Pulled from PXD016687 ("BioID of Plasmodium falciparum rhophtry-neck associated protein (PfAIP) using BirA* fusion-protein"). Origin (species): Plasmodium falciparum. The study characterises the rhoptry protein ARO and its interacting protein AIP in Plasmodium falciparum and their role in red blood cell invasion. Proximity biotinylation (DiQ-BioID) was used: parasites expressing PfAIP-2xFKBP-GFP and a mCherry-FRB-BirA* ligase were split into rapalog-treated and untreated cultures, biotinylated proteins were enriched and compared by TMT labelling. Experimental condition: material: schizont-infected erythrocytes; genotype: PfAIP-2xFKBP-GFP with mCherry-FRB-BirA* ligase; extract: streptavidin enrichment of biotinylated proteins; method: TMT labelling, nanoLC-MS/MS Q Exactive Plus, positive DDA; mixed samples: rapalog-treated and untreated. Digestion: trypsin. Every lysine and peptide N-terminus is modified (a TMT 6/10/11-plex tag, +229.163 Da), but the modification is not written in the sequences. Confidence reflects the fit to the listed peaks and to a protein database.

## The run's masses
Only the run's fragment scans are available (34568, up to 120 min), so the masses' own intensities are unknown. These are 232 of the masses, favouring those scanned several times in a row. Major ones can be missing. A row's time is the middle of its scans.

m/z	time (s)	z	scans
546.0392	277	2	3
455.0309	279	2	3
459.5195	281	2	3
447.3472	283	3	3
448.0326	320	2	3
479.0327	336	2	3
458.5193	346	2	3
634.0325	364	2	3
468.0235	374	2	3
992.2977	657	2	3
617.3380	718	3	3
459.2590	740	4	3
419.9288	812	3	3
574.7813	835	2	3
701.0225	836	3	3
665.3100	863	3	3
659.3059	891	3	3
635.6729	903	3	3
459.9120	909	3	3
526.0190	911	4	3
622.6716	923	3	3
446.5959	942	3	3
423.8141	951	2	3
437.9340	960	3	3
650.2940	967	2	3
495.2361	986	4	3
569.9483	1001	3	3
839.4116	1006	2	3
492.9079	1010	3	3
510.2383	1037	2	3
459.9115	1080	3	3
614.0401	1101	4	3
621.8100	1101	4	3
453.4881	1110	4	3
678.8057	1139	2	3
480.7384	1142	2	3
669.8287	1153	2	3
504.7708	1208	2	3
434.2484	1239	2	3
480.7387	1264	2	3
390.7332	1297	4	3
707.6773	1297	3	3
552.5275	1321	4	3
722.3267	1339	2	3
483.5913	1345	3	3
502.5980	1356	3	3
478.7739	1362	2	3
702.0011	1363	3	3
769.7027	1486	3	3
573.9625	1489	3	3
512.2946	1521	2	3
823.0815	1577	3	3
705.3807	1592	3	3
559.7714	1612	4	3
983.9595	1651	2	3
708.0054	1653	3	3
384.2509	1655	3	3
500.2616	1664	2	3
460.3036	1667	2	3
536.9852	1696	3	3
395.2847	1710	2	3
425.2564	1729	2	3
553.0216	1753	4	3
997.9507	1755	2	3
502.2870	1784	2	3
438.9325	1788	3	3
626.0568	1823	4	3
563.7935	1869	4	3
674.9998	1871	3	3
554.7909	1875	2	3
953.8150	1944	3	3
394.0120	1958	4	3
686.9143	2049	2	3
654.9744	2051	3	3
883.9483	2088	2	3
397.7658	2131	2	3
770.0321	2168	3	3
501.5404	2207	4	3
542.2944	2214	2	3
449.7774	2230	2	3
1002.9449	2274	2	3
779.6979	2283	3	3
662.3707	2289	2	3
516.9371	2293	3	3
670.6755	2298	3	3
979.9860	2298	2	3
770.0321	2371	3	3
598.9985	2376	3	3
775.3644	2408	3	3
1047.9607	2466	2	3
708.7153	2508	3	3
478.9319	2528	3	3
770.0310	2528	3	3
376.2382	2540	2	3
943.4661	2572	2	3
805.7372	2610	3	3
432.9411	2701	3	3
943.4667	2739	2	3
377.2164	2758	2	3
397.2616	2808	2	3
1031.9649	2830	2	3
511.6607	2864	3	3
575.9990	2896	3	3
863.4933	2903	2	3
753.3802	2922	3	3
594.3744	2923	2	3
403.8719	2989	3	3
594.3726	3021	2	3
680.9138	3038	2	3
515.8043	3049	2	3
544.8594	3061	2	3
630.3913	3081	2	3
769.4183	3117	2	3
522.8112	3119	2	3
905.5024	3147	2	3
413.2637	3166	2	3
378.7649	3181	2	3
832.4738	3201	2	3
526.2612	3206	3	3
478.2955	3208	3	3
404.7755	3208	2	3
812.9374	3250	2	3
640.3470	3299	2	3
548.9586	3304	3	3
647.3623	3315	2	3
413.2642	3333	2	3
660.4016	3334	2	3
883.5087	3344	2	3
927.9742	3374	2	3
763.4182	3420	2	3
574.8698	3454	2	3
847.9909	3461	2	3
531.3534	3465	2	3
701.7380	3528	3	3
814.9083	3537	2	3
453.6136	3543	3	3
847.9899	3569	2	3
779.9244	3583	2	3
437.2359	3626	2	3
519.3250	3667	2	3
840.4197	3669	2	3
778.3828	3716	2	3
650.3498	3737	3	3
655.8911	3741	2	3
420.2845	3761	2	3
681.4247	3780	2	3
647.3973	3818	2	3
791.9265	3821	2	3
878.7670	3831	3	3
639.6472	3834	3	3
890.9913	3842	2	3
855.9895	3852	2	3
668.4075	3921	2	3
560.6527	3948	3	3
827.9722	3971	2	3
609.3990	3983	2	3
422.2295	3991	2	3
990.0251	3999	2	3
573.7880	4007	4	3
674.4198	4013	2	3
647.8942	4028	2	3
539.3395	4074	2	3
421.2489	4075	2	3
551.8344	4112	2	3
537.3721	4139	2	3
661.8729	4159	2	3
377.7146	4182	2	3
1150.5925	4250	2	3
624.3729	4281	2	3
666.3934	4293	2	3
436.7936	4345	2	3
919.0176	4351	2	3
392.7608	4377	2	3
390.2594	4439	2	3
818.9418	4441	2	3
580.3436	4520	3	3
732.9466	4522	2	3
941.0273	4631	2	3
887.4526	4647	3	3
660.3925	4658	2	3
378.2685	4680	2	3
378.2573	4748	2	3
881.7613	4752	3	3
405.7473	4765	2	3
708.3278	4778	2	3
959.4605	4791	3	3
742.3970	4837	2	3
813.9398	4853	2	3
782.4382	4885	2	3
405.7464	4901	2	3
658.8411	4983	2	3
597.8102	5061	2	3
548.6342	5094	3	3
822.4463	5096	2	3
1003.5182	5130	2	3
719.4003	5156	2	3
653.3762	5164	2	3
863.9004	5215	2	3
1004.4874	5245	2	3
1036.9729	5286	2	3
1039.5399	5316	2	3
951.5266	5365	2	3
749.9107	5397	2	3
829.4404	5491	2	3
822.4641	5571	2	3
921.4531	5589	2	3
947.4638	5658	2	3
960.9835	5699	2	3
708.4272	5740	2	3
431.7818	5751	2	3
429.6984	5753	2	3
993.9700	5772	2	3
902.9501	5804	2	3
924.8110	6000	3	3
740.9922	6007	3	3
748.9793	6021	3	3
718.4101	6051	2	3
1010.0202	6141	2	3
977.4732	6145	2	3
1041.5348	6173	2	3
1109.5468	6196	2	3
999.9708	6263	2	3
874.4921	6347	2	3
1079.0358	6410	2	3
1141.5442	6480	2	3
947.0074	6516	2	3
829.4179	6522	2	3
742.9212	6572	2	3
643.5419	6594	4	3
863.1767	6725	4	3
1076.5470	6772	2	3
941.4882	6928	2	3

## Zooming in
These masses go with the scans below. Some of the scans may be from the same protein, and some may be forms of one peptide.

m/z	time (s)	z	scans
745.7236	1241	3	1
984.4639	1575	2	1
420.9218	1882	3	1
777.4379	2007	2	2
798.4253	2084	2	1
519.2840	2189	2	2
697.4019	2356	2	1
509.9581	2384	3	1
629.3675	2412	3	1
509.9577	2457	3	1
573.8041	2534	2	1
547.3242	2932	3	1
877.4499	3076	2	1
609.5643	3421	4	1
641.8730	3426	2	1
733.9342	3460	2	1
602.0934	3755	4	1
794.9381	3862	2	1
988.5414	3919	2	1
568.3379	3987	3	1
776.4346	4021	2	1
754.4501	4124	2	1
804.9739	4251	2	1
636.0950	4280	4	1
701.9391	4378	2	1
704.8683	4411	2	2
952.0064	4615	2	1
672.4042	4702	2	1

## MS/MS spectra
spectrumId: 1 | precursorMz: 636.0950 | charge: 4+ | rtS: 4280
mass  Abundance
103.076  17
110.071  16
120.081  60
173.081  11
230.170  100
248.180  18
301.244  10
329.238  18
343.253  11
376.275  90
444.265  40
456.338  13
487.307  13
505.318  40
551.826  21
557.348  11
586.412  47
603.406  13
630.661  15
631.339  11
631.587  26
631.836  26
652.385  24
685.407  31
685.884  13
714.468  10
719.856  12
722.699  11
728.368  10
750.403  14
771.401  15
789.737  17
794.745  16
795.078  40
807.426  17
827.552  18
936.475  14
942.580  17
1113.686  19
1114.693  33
Ions assigned:
ion	m/z
y1	376.28
y2	505.32
y3	652.39
y10++	719.86
b1	343.25
b2	456.34
b3	603.41
b7++	551.83
y2-H2O	487.31
b9-NH3++	685.88
b10-NH3++	750.40
b11-NH3++	807.43
b14-NH3++	936.48
precursor-H2O++++	631.34
precursor-NH3++++	631.59
imm. F	120.08
tag ion	230.17
precursor-NH3++++ isotope	631.84
Proposed peptides:
#1 LIFVREDREENSGNFEK as its M+1 isotope (confidence 0.90)

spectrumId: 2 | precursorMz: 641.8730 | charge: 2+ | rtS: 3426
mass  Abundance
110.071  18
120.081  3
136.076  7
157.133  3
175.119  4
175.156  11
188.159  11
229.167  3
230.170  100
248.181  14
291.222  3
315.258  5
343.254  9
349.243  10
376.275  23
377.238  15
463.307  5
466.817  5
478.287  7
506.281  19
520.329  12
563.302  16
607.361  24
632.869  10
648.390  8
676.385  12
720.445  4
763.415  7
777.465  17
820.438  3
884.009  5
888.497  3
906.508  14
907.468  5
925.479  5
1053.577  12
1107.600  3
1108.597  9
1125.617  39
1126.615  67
Ions assigned:
ion	m/z
y1	376.28
y2	463.31
y3	520.33
y4	607.36
y5	720.45
y6	777.47
y7	906.51
b1	377.24
b2	506.28
b3	563.30
b4	676.39
b5	763.42
b6	820.44
b7	907.47
y7-H2O	888.50
a1	349.24
a2	478.29
a4	648.39
precursor-H2O++	632.87
imm. F	120.08
tag ion	230.17
Proposed peptides:
#1 FEGISGSK (confidence 0.99)

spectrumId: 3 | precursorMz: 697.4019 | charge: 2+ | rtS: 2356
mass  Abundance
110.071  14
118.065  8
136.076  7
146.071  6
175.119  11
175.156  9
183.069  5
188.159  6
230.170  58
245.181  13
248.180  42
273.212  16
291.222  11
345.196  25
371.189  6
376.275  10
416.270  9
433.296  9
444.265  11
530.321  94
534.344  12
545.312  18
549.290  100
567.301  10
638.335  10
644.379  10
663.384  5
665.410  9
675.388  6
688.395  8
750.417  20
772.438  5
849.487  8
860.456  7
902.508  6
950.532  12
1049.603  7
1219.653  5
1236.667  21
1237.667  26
Ions assigned:
ion	m/z
y1	376.28
y2	433.30
y3	534.34
y4	663.38
y5	750.42
y6	849.49
y7	950.53
y8	1049.60
b1	345.20
b2	444.27
b3	545.31
b4	644.38
b6	860.46
a2	416.27
precursor-H2O++	688.40
tag ion	230.17
Proposed peptides:
#1 DVTVSETGK (confidence 0.99)

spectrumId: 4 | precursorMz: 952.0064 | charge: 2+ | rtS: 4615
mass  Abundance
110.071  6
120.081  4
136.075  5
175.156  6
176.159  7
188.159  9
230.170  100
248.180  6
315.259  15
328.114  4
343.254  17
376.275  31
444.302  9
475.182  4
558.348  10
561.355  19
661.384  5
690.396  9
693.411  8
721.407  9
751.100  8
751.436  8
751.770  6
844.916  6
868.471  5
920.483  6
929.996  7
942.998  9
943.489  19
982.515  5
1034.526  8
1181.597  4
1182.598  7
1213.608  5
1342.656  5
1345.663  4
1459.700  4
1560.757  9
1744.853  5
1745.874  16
Ions assigned:
ion	m/z
y1	376.28
y3	561.36
y4	690.40
y6	920.48
y7	1034.53
y8	1181.60
b1	343.25
b2	444.30
b3	558.35
b4	721.41
b5	868.47
b6	982.52
a1	315.26
a4	693.41
imm. F	120.08
imm. Y	136.08
tag ion	230.17
y8 isotope	1182.60
Proposed peptides:
#1 LTNYFNTEEGQK as its M+1 isotope (confidence 0.99)

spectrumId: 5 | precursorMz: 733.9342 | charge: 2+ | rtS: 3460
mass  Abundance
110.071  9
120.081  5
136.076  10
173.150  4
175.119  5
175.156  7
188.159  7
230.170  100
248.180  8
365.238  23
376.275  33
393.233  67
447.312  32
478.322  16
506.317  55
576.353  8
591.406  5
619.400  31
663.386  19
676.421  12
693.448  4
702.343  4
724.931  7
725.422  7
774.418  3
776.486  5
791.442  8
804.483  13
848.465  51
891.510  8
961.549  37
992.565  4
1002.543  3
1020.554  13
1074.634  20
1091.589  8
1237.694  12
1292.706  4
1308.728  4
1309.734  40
Ions assigned:
ion	m/z
y1	376.28
y2	447.31
y3	576.35
y4	663.39
y5	791.44
y6	848.47
y7	961.55
y8	1074.63
b1	393.23
b2	506.32
b3	619.40
b4	676.42
b5	804.48
b6	891.51
b7	1020.55
b8	1091.59
y5-NH3	774.42
b7-H2O	1002.54
a1	365.24
a2	478.32
a3	591.41
a5	776.49
a7	992.57
precursor-H2O++	724.93
precursor-NH3++	725.42
imm. Y	136.08
tag ion	230.17
Proposed peptides:
#1 YIIGQSEAK (confidence 0.99)

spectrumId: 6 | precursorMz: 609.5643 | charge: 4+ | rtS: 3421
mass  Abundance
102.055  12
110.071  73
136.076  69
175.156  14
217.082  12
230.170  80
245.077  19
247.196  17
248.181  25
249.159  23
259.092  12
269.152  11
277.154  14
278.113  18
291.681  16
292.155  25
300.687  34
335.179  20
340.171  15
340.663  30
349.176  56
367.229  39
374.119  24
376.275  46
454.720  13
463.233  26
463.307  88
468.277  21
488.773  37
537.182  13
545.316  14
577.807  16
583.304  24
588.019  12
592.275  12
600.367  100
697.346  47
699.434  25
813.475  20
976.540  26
Ions assigned:
ion	m/z
y1	376.28
y2	463.31
y3	600.37
y3++	300.69
y4	699.43
y5	813.48
y6	976.54
y6++	488.77
y7++	545.32
b1	367.23
b2	468.28
b3	583.30
b3++	292.16
b4	697.35
b4++	349.18
b6++	463.23
b8++	592.28
y3-H2O++	291.68
b4-H2O++	340.17
b4-NH3++	340.66
b6-NH3++	454.72
int TN[Deamidated]	217.08
int DE	245.08
int YI-CO	249.16
int EE	259.09
int YI	277.15
int YN	278.11
int DEE	374.12
int DEEY	537.18
imm. E	102.06
imm. H	110.07
imm. Y	136.08
tag ion	230.17
Proposed peptides:
#1 HTN[Deamidated]NLDEEYIYNVHSK (confidence 0.90)
#2 HTNN[Deamidated]LDEEYIYNVHSK (confidence 0.05)

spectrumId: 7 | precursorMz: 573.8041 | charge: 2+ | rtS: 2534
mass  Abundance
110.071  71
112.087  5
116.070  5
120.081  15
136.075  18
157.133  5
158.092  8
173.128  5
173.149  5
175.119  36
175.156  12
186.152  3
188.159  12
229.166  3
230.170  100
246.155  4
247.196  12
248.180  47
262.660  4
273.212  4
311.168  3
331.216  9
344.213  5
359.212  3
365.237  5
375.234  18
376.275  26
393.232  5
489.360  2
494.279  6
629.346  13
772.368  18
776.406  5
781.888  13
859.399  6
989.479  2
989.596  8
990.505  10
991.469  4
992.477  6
Ions assigned:
ion	m/z
y1	175.12
y3	375.23
b1	331.22
b2	494.28
b4	772.37
b5	859.40
y1-NH3	158.09
a3	629.35
imm. R-NH3	112.09
imm. Y	136.08
tag ion	230.17
Proposed peptides:
#1 TYYDSIR (confidence 0.95)

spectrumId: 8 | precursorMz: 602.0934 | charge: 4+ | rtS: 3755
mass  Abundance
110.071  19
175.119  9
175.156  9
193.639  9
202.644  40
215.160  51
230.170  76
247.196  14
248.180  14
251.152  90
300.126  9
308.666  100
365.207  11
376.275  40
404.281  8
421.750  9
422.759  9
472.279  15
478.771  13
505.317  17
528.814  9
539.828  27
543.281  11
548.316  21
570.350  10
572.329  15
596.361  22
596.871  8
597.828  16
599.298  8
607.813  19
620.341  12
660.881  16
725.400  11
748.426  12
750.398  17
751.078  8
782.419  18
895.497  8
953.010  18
Ions assigned:
ion	m/z
y1	376.28
y2	505.32
y3	620.34
y5++	539.83
b1++	193.64
b2++	251.15
b3++	308.67
b4++	365.21
b5++	421.75
b6++	478.77
b8++	607.81
b3-NH3	599.30
tag ion	230.17
Proposed peptides:
#1 RN[Deamidated]DILNEEITKDEK (confidence 0.99)

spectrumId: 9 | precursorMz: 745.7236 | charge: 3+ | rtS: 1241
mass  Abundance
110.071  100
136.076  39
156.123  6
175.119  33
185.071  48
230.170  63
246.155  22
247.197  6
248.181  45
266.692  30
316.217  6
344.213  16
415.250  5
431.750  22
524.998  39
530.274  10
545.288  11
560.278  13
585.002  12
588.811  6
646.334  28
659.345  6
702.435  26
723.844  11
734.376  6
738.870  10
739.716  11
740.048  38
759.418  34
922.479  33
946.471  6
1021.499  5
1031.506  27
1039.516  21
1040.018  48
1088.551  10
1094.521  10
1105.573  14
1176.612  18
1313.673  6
Ions assigned:
ion	m/z
y1	175.12
y2++	266.69
y5++	431.75
y7	1105.57
y8	1176.61
y8++	588.81
y9	1313.67
y10++	738.87
y14++	946.47
b1	344.21
b3	545.29
b4	646.33
b5	759.42
b6	922.48
b7++	530.27
y7-NH3	1088.55
a1	316.22
precursor-H2O+++	739.72
precursor-NH3+++	740.05
imm. H	110.07
imm. Y	136.08
tag ion	230.17
Proposed peptides:
#1 NNSTIYHANESNEKR (confidence 0.99)

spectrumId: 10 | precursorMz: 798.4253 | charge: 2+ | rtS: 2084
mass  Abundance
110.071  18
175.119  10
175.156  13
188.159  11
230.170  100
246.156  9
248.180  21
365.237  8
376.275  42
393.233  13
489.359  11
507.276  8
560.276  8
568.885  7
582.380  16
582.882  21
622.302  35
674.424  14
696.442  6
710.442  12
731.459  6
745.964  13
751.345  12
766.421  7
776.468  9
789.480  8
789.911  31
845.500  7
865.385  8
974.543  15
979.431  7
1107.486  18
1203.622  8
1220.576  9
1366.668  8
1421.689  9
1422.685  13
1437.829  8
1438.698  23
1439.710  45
Ions assigned:
ion	m/z
y1	376.28
y2	489.36
y4	731.46
y5	845.50
y6	974.54
y8	1203.62
b1	393.23
b2	507.28
b3	622.30
b4	751.35
b5	865.39
b6	979.43
b7	1107.49
b8	1220.58
a1	365.24
precursor-NH3++	789.91
tag ion	230.17
Proposed peptides:
#1 YNDENNQIK (confidence 0.99)

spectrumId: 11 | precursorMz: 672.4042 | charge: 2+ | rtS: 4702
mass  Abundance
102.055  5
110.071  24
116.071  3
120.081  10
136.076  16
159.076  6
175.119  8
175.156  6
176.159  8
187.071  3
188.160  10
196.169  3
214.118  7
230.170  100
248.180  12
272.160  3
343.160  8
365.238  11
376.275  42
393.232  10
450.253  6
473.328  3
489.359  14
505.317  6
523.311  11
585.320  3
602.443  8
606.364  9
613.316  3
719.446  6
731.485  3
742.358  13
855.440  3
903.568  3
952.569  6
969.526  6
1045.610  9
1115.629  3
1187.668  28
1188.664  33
Ions assigned:
ion	m/z
y1	376.28
y2	489.36
y3	602.44
y4	731.49
b1	393.23
b2	450.25
b3	613.32
b4	742.36
b5	855.44
a1	365.24
a3	585.32
imm. E	102.06
imm. Y	136.08
tag ion	230.17
Proposed peptides:
#1 YGYEILK (confidence 0.99)

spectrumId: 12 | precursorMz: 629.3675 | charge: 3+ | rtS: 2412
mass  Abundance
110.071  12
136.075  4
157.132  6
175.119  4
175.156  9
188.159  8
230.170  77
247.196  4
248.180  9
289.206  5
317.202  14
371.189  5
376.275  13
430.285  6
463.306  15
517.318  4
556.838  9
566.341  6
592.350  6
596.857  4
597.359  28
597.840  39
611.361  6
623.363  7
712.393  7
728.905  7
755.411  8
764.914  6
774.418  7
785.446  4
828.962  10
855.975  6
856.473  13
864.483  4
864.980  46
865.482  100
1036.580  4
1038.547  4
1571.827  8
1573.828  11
Ions assigned:
ion	m/z
y1	376.28
y2	463.31
y3	592.35
y4	755.41
y5++	556.84
y8++	728.91
y9++	785.45
b1	317.20
b2	430.29
b3	517.32
b5	774.42
b6++	566.34
b8++	712.39
a1	289.21
precursor-H2O+++	623.36
imm. Y	136.08
tag ion	230.17
Proposed peptides:
#1 SLSQEKYESK (confidence 0.99)

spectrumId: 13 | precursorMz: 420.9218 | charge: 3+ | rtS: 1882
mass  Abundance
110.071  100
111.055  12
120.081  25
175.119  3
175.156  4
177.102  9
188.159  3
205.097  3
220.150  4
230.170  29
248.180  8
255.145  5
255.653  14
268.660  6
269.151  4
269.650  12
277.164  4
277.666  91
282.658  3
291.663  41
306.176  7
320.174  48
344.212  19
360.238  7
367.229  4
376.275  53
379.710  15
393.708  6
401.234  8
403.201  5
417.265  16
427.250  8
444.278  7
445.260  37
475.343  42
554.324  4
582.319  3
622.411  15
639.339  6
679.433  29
Ions assigned:
ion	m/z
y1	376.28
y2	475.34
y3	622.41
y4	679.43
b1	344.21
b2	445.26
b3	582.32
b3++	291.66
b4	639.34
b4++	320.17
b5++	393.71
b2-H2O	427.25
b3-H2O++	282.66
a2	417.27
a3	554.32
int GF-CO	177.10
int GF	205.10
imm. H	110.07
imm. F	120.08
tag ion	230.17
Proposed peptides:
#1 NTHGFVK (confidence 0.99)

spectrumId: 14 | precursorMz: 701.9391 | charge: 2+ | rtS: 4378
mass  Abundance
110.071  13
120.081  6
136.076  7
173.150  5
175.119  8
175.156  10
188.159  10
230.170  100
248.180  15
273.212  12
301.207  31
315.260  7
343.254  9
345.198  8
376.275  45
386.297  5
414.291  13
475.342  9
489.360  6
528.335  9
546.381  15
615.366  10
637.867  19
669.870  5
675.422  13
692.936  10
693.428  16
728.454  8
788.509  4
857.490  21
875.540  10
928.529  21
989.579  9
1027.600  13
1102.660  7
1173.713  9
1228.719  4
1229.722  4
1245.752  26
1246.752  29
Ions assigned:
ion	m/z
y1	376.28
y2	475.34
y3	546.38
y4	675.42
y5	788.51
y6	875.54
y7	989.58
y8	1102.66
b1	301.21
b2	414.29
b3	528.34
b4	615.37
b5	728.45
b6	857.49
b7	928.53
b8	1027.60
a1	273.21
a2	386.30
precursor-H2O++	692.94
precursor-NH3++	693.43
tag ion	230.17
Proposed peptides:
#1 ALNSLEAVK (confidence 0.99)

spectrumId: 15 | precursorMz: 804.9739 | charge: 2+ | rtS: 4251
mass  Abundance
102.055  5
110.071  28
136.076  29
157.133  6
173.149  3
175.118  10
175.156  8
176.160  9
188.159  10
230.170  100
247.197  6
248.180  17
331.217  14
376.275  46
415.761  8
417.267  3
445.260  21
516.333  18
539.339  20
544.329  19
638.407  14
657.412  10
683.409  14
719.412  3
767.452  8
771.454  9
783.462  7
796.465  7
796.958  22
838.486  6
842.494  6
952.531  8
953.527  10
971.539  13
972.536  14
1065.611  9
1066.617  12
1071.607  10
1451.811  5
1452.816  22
Ions assigned:
ion	m/z
y1	376.28
y2	539.34
y3	638.41
y4	767.45
y5	838.49
y6	952.53
y7	1065.61
b1	331.22
b2	445.26
b3	544.33
b4	657.41
b5	771.45
b6	842.49
b7	971.54
b7-H2O	953.53
a2	417.27
a3	516.33
precursor-NH3++	796.47
imm. E	102.06
imm. Y	136.08
tag ion	230.17
b7 isotope	972.54
Proposed peptides:
#1 TNVLNAEVYK (confidence 0.99)

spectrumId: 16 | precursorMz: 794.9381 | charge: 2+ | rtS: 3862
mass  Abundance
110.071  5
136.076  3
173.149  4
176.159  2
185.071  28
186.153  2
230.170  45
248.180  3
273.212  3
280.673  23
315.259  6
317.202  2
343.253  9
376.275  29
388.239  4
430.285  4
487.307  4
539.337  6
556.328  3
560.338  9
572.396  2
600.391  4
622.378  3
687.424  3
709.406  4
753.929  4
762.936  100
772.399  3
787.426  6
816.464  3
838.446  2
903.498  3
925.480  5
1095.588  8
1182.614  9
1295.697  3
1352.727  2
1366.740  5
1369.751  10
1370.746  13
Ions assigned:
ion	m/z
y1	376.28
y2	539.34
b1	343.25
b2	430.29
b3	487.31
b4	600.39
b5	687.42
b6	816.46
b7	903.50
y3-CH4SO	622.38
y4-CH4SO	709.41
y5-CH4SO	838.45
y6-CH4SO	925.48
y8-CH4SO	1095.59
y9-CH4SO	1182.61
a1	315.26
a4	572.40
precursor-CH4SO++	762.94
imm. Y	136.08
tag ion	230.17
Proposed peptides:
#1 LSGLSESM[Oxidation]YK (confidence 0.99)

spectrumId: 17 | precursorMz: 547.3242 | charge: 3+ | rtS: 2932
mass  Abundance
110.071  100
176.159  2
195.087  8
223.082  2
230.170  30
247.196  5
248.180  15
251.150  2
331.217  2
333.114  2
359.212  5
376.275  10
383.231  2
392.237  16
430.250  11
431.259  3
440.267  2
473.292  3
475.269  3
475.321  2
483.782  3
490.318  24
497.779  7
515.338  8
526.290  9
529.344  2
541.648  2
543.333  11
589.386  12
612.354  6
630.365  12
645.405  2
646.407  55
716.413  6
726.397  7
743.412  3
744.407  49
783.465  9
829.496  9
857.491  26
Ions assigned:
ion	m/z
y1	376.28
y2	490.32
y3	589.39
y4	646.41
y5	783.47
y5++	392.24
b1	359.21
b2	430.25
b3	543.33
b4	630.37
b5	744.41
b6	857.49
b7++	497.78
b8++	526.29
y2-NH3	473.29
y6-NH3++	440.27
b4-H2O	612.35
b5-H2O	726.40
a1	331.22
a3	515.34
a5	716.41
a6	829.50
precursor-NH3+++	541.65
int HG	195.09
int LH	251.15
imm. H	110.07
tag ion	230.17
Proposed peptides:
#1 EALSNLHGVNK (confidence 0.99)

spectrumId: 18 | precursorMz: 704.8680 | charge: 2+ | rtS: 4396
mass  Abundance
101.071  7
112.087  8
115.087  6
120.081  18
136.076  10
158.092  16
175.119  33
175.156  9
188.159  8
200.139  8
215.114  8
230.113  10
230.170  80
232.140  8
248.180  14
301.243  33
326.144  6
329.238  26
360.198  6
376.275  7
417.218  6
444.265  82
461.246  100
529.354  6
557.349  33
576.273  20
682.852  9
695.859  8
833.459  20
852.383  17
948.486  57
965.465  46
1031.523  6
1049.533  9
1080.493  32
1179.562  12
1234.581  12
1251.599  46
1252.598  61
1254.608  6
Ions assigned:
ion	m/z
y1	175.12
y2	232.14
y3	360.20
y4	461.25
y5	576.27
y7	852.38
y8	965.47
y9	1080.49
b1	329.24
b2	444.27
b3	557.35
b5	833.46
b6	948.49
b7	1049.53
y1-NH3	158.09
y2-NH3	215.11
b7-H2O	1031.52
a1	301.24
a3	529.35
precursor-H2O++	695.86
int TQ	230.11
imm. Q	101.07
imm. R-NH3	112.09
imm. F	120.08
tag ion	230.17
Proposed peptides:
#1 VDIFEDTQGR (confidence 0.99)

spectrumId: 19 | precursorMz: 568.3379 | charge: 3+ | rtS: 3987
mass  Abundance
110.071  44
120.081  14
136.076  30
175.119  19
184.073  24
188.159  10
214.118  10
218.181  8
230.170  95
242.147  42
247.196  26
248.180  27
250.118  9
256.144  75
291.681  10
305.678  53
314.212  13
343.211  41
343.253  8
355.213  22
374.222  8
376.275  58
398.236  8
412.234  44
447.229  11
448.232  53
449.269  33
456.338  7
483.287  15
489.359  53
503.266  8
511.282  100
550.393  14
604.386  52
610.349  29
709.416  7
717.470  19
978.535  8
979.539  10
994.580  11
Ions assigned:
ion	m/z
y1	376.28
y2	489.36
y3	604.39
y4	717.47
y6	994.58
b2	374.22
b3	511.28
b3++	256.14
b4	610.35
b4++	305.68
b5	709.42
b5++	355.21
b6++	412.23
a3	483.29
int VN	214.12
imm. H	110.07
imm. Y	136.08
tag ion	230.17
Proposed peptides:
#1 GSHVVNYIDIK (confidence 0.99)

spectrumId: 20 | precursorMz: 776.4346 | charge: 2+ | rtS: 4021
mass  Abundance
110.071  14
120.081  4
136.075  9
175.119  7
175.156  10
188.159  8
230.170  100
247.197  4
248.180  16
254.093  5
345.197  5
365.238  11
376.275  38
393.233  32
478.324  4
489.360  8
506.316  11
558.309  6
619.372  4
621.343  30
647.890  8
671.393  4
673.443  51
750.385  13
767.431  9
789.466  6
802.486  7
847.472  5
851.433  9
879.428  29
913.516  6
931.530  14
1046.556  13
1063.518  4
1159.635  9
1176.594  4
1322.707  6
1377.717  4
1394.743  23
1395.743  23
Ions assigned:
ion	m/z
y1	376.28
y2	489.36
y4	673.44
y5	802.49
y6	931.53
y7	1046.56
y8	1159.64
b1	393.23
b2	506.32
b3	621.34
b4	750.39
b5	879.43
b7	1063.52
b8	1176.59
y6-H2O	913.52
a1	365.24
a2	478.32
a5	851.43
precursor-H2O++	767.43
imm. Y	136.08
tag ion	230.17
Proposed peptides:
#1 YIDEEPSLK (confidence 0.99)

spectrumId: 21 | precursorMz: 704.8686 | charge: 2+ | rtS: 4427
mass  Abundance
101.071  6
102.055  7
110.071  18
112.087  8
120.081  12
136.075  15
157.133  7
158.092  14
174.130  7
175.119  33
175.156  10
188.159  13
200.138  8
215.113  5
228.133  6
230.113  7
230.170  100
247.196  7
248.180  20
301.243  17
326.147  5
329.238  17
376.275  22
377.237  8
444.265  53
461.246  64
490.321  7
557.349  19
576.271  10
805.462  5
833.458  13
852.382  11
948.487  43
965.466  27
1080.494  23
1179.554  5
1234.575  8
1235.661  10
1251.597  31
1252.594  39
Same precursor as scan 18. Shared peaks include that scan's b5, b6, y1, y4, y5, y7, y8 and y9.
Ions assigned:
ion	m/z
y1	175.12
y4	461.25
y5	576.27
y7	852.38
y8	965.47
y9	1080.49
b1	329.24
b2	444.27
b3	557.35
b5	833.46
b6	948.49
y1-NH3	158.09
y2-NH3	215.11
a1	301.24
a5	805.46
int TQ	230.11
imm. Q	101.07
imm. E	102.06
imm. R-NH3	112.09
imm. F	120.08
tag ion	230.17
Proposed peptides:
#1 VDIFEDTQGR (confidence 0.99)

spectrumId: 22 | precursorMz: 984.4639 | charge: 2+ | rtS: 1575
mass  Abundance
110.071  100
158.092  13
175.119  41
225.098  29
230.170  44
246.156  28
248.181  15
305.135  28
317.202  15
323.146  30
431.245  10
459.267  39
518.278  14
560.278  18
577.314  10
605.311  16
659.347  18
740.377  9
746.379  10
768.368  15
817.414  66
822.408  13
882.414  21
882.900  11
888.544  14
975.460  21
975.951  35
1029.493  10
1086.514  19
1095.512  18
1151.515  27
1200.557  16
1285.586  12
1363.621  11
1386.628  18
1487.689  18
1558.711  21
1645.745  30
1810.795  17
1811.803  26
Ions assigned:
ion	m/z
y1	175.12
y4	459.27
y6	659.35
y7	746.38
y8	817.41
y10	1029.49
y11	1086.51
y12	1200.56
y13	1363.62
b1	317.20
b2	431.25
b3	518.28
b4	605.31
b5	768.37
b6	882.41
b9	1151.52
y1-NH3	158.09
a4	577.31
a5	740.38
precursor-H2O++	975.46
precursor-NH3++	975.95
tag ion	230.17
Proposed peptides:
#1 SNSSYNGPDASAEGVQR (confidence 0.99)

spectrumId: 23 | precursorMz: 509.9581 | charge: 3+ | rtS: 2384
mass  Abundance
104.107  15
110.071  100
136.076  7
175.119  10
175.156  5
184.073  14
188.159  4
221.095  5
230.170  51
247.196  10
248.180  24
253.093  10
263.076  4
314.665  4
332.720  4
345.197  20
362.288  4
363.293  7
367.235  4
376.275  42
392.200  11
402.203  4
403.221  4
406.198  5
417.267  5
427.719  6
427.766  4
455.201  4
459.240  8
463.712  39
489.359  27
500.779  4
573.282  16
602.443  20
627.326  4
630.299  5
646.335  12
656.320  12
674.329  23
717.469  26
Ions assigned:
ion	m/z
y1	376.28
y2	489.36
y3	602.44
y4	717.47
y5++	427.77
b1	345.20
b2	459.24
b3	573.28
b4	674.33
b5++	406.20
b6++	463.71
b4-H2O	656.32
b6-NH3++	455.20
a4	646.34
int HD	253.09
imm. H	110.07
tag ion	230.17
Proposed peptides:
#1 N[Deamidated]NNTHDLIK (confidence 0.98)

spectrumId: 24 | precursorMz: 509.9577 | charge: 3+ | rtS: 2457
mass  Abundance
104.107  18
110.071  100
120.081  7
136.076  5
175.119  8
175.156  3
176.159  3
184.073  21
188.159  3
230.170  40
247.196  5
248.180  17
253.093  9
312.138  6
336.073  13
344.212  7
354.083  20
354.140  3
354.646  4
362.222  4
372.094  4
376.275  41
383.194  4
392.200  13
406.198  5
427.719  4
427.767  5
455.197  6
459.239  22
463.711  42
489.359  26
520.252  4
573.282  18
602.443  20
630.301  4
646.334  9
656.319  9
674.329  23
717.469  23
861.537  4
The same precursor as scan 23. A modification may sit on another residue here, which would move the fragments between the two sites. The peaks in common include that scan's b4, b5++, b6++, y1, y2, y3, y4 and y5++.
Ions assigned:
ion	m/z
y1	376.28
y2	489.36
y3	602.44
y4	717.47
y5++	427.77
b1	344.21
b2	459.24
b3	573.28
b4	674.33
b5++	406.20
b6++	463.71
b7++	520.25
b4-H2O	656.32
b6-NH3++	455.20
a4	646.33
int HD	253.09
int THD	354.14
imm. H	110.07
tag ion	230.17
Proposed peptides:
#1 NN[Deamidated]NTHDLIK (confidence 0.95)

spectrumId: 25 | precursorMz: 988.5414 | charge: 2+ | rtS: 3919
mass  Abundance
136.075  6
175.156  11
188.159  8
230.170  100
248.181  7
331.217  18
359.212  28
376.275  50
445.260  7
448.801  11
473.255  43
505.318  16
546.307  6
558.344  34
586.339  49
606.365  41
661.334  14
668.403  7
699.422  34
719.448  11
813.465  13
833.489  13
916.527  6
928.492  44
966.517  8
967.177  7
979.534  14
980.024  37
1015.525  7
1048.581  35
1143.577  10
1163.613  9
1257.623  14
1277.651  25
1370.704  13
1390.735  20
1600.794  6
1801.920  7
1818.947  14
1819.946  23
Ions assigned:
ion	m/z
y1	376.28
y2	505.32
y3	606.37
y4	719.45
y5	833.49
y7	1048.58
y8	1163.61
y9	1277.65
y10	1390.74
b1	359.21
b2	473.26
b3	586.34
b4	699.42
b5	813.47
b6	928.49
b7	1015.53
b8	1143.58
b9	1257.62
b10	1370.70
b12	1600.79
a1	331.22
a2	445.26
a3	558.34
precursor-H2O++	979.53
precursor-NH3++	980.02
tag ion	230.17
Proposed peptides:
#1 ENIINDSQNITEK (confidence 0.99)

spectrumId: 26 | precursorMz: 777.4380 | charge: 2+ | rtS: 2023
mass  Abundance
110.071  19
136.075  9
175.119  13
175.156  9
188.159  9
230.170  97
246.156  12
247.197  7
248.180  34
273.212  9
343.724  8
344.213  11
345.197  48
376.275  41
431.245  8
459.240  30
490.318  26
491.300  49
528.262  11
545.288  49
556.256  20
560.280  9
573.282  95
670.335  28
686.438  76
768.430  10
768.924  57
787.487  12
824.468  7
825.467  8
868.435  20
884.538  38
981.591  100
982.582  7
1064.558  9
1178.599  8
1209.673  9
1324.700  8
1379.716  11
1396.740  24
Ions assigned:
ion	m/z
y1	376.28
y2	490.32
y4	686.44
y5	787.49
y6	884.54
y7	981.59
y7++	491.30
y9	1209.67
b1	345.20
b2	459.24
b3	573.28
b4	670.34
b6	868.44
b8	1064.56
b9	1178.60
b3-NH3	556.26
a2	431.25
a3	545.29
precursor-H2O++	768.43
precursor-NH3++	768.92
tag ion	230.17
Proposed peptides:
#1 N[Deamidated]NNPPTPVNK (confidence 0.98)

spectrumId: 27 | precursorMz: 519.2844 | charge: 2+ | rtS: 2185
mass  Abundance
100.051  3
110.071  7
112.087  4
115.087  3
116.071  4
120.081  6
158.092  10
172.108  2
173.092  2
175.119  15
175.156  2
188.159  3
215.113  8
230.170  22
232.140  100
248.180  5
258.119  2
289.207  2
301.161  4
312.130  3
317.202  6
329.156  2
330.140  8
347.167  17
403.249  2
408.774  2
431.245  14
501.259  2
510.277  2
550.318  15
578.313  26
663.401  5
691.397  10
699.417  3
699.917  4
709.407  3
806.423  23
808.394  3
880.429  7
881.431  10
Ions assigned:
ion	m/z
y1	175.12
y2	232.14
y3	347.17
b1	317.20
b2	431.25
b3	578.31
b4	691.40
b5	806.42
y1-NH3	158.09
y2-NH3	215.11
y3-H2O	329.16
y3-NH3	330.14
a1	289.21
a2	403.25
a3	550.32
a4	663.40
precursor-H2O++	510.28
imm. R-NH3	112.09
imm. F	120.08
tag ion	230.17
Proposed peptides:
#1 SNFIN[Deamidated]GR (confidence 0.99)

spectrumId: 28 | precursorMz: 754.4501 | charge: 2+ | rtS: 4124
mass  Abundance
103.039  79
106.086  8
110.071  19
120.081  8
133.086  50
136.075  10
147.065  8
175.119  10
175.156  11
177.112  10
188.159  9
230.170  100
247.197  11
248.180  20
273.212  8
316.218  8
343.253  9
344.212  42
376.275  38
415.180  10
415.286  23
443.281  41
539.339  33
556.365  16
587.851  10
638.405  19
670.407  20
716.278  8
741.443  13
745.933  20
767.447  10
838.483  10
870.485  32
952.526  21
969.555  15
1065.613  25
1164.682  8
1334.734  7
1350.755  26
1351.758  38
Against scan 15, the neutral mass is about 101.05 Da lighter. Shared peaks include scan 15's y1, y2, y3, y4, y5, y6 and y7. Shifted by that mass: that scan's b2 to 344.21 (b1 here), b3 to 443.28 (b2 here), b4 to 556.37 (b3 here), b5 to 670.41 (b4 here), b6 to 741.44 (b5 here).
Ions assigned:
ion	m/z
y1	376.28
y2	539.34
y3	638.41
y4	767.45
y5	838.48
y6	952.53
y7	1065.61
y8	1164.68
b1	344.21
b2	443.28
b3	556.37
b4	670.41
b5	741.44
b6	870.49
b7	969.56
a1	316.22
a2	415.29
precursor-NH3++	745.93
imm. Y	136.08
tag ion	230.17
Proposed peptides:
#1 NVLNAEVYK (confidence 0.99)

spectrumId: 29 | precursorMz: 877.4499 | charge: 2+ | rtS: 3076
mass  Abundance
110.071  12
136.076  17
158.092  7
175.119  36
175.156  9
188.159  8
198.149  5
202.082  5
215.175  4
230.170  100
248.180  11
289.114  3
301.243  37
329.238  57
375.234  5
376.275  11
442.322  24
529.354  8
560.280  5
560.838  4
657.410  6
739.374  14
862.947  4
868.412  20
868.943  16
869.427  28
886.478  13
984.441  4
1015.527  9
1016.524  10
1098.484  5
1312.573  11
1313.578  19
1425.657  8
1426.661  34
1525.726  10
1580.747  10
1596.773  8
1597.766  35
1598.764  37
Ions assigned:
ion	m/z
y1	175.12
y3	375.23
y6	739.37
y7	868.41
y11	1312.57
y12	1425.66
b1	329.24
b2	442.32
b3	529.35
b4	657.41
b6	886.48
b7	1015.53
y1-NH3	158.09
a1	301.24
int SN	202.08
int SNS	289.11
imm. Y	136.08
tag ion	230.17
b7 isotope	1016.52
Proposed peptides:
#1 VLSQNDEYSNSIR (confidence 0.99)

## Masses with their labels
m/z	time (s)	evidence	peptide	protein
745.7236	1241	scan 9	NNSTIYHANESNEKR	Peptidase, putative (O97289)
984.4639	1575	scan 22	SNSSYNGPDASAEGVQR	ATP-dependent protease ATPase subunit ClpY (Q8I377)
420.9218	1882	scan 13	NTHGFVK	Nucleoporin NUP637, putative (C6KST7)
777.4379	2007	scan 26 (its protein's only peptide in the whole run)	N[Deamidated]NNPPTPVNK	Uncharacterized protein (Q8IB48) (rests on one peptide)
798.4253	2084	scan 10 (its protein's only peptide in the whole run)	YNDENNQIK	Uncharacterized protein (A0A5K1K954) (rests on one peptide)
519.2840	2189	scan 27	SNFIN[Deamidated]GR	Lysine decarboxylase-like protein, putative (Q8I1V0)
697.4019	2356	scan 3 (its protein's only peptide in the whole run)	DVTVSETGK	Trailer hitch homolog, putative (Q8IK89) (rests on one peptide)
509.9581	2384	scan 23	N[Deamidated]NNTHDLIK	Uncharacterized protein (Q8I3V9)
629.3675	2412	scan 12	SLSQEKYESK	Lysine decarboxylase-like protein, putative (Q8I1V0)
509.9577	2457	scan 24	NN[Deamidated]NTHDLIK	Uncharacterized protein (Q8I3V9)
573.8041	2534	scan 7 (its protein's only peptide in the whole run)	TYYDSIR	type I protein arginine methyltransferase (Q8ILK1) (rests on one peptide)
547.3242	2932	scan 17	EALSNLHGVNK	MyoA
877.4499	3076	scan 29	VLSQNDEYSNSIR	Nucleoporin NUP637, putative (C6KST7)
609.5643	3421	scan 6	HTN[Deamidated]NLDEEYIYNVHSK (site uncertain)	Uncharacterized protein (Q8IJX4)
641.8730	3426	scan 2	FEGISGSK	Actin-like protein, putative (Q8IIW6)
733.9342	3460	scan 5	YIIGQSEAK	ATP-dependent protease ATPase subunit ClpY (Q8I377)
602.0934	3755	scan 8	RN[Deamidated]DILNEEITKDEK	Uncharacterized protein (Q8IJX4)
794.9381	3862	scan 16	LSGLSESM[Oxidation]YK	MyoA
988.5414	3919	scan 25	ENIINDSQNITEK	Actin-like protein, putative (Q8IIW6)
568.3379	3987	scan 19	GSHVVNYIDIK	Uncharacterized protein (Q8I3V9)
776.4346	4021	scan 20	YIDEEPSLK	MRP (D5L5S3)
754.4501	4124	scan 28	NVLNAEVYK	Nucleoporin NUP637, putative (C6KST7)
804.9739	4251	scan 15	TNVLNAEVYK	Nucleoporin NUP637, putative (C6KST7)
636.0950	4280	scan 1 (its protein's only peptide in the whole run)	LIFVREDREENSGNFEK as its M+1 isotope	Single-strand telomeric DNA-binding protein GBP2, putative (Q8IJX3) (rests on one peptide)
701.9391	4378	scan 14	ALNSLEAVK	ATP-dependent RNA helicase DHX57, putative (O77360)
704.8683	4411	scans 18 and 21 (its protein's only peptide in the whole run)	VDIFEDTQGR	Single-strand telomeric DNA-binding protein GBP2, putative (Q8IJX3) (rests on one peptide)
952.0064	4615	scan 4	LTNYFNTEEGQK as its M+1 isotope	Lysine decarboxylase-like protein, putative (Q8I1V0)
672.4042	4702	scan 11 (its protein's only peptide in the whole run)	YGYEILK	HRDC domain-containing protein (Q8ILS5) (rests on one peptide)

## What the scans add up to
- Scans 1, 18 and 21: 2 peptides of Single-strand telomeric DNA-binding protein GBP2, putative (PF3D7_1006800, Q8IJX3). These scans cover residues 41-50 and 81-97 of its 246 residues.
- Scans 2 and 25: 2 peptides of Actin-like protein, putative (PF3D7_1103600, Q8IIW6). These scans cover residues 90-97 and 252-264 of its 499 residues.
- Scans 4, 12 and 27: 3 peptides of Lysine decarboxylase-like protein, putative (PF3D7_0413700, Q8I1V0). These scans cover residues 28-34, 69-78 and 137-148 of its 338 residues.
- Scans 5 and 22: 2 peptides of ATP-dependent protease ATPase subunit ClpY (PF3D7_0907400, Q8I377). These scans cover residues 497-505 and 742-758 of its 922 residues.
- Scans 6 and 8: 2 peptides of Uncharacterized protein (PF3D7_1006700, Q8IJX4). These scans cover residues 73-86 and 253-268 of its 383 residues.
- Scans 13, 15, 28 and 29: 4 peptides of Nucleoporin NUP637, putative (PF3D7_0609000, C6KST7). These scans cover residues 961-967, 1434-1446 and 2847-2856 of its 6077 residues.
- Scans 16 and 17: 2 peptides of Myosin-A (MyoA, Q8IDR3). These scans cover residues 173-183 and 741-750 of its 818 residues.
- Scans 19, 23 and 24: 2 peptides of Uncharacterized protein (PF3D7_0514900, Q8I3V9). These scans cover residues 83-93 and 223-231 of its 438 residues.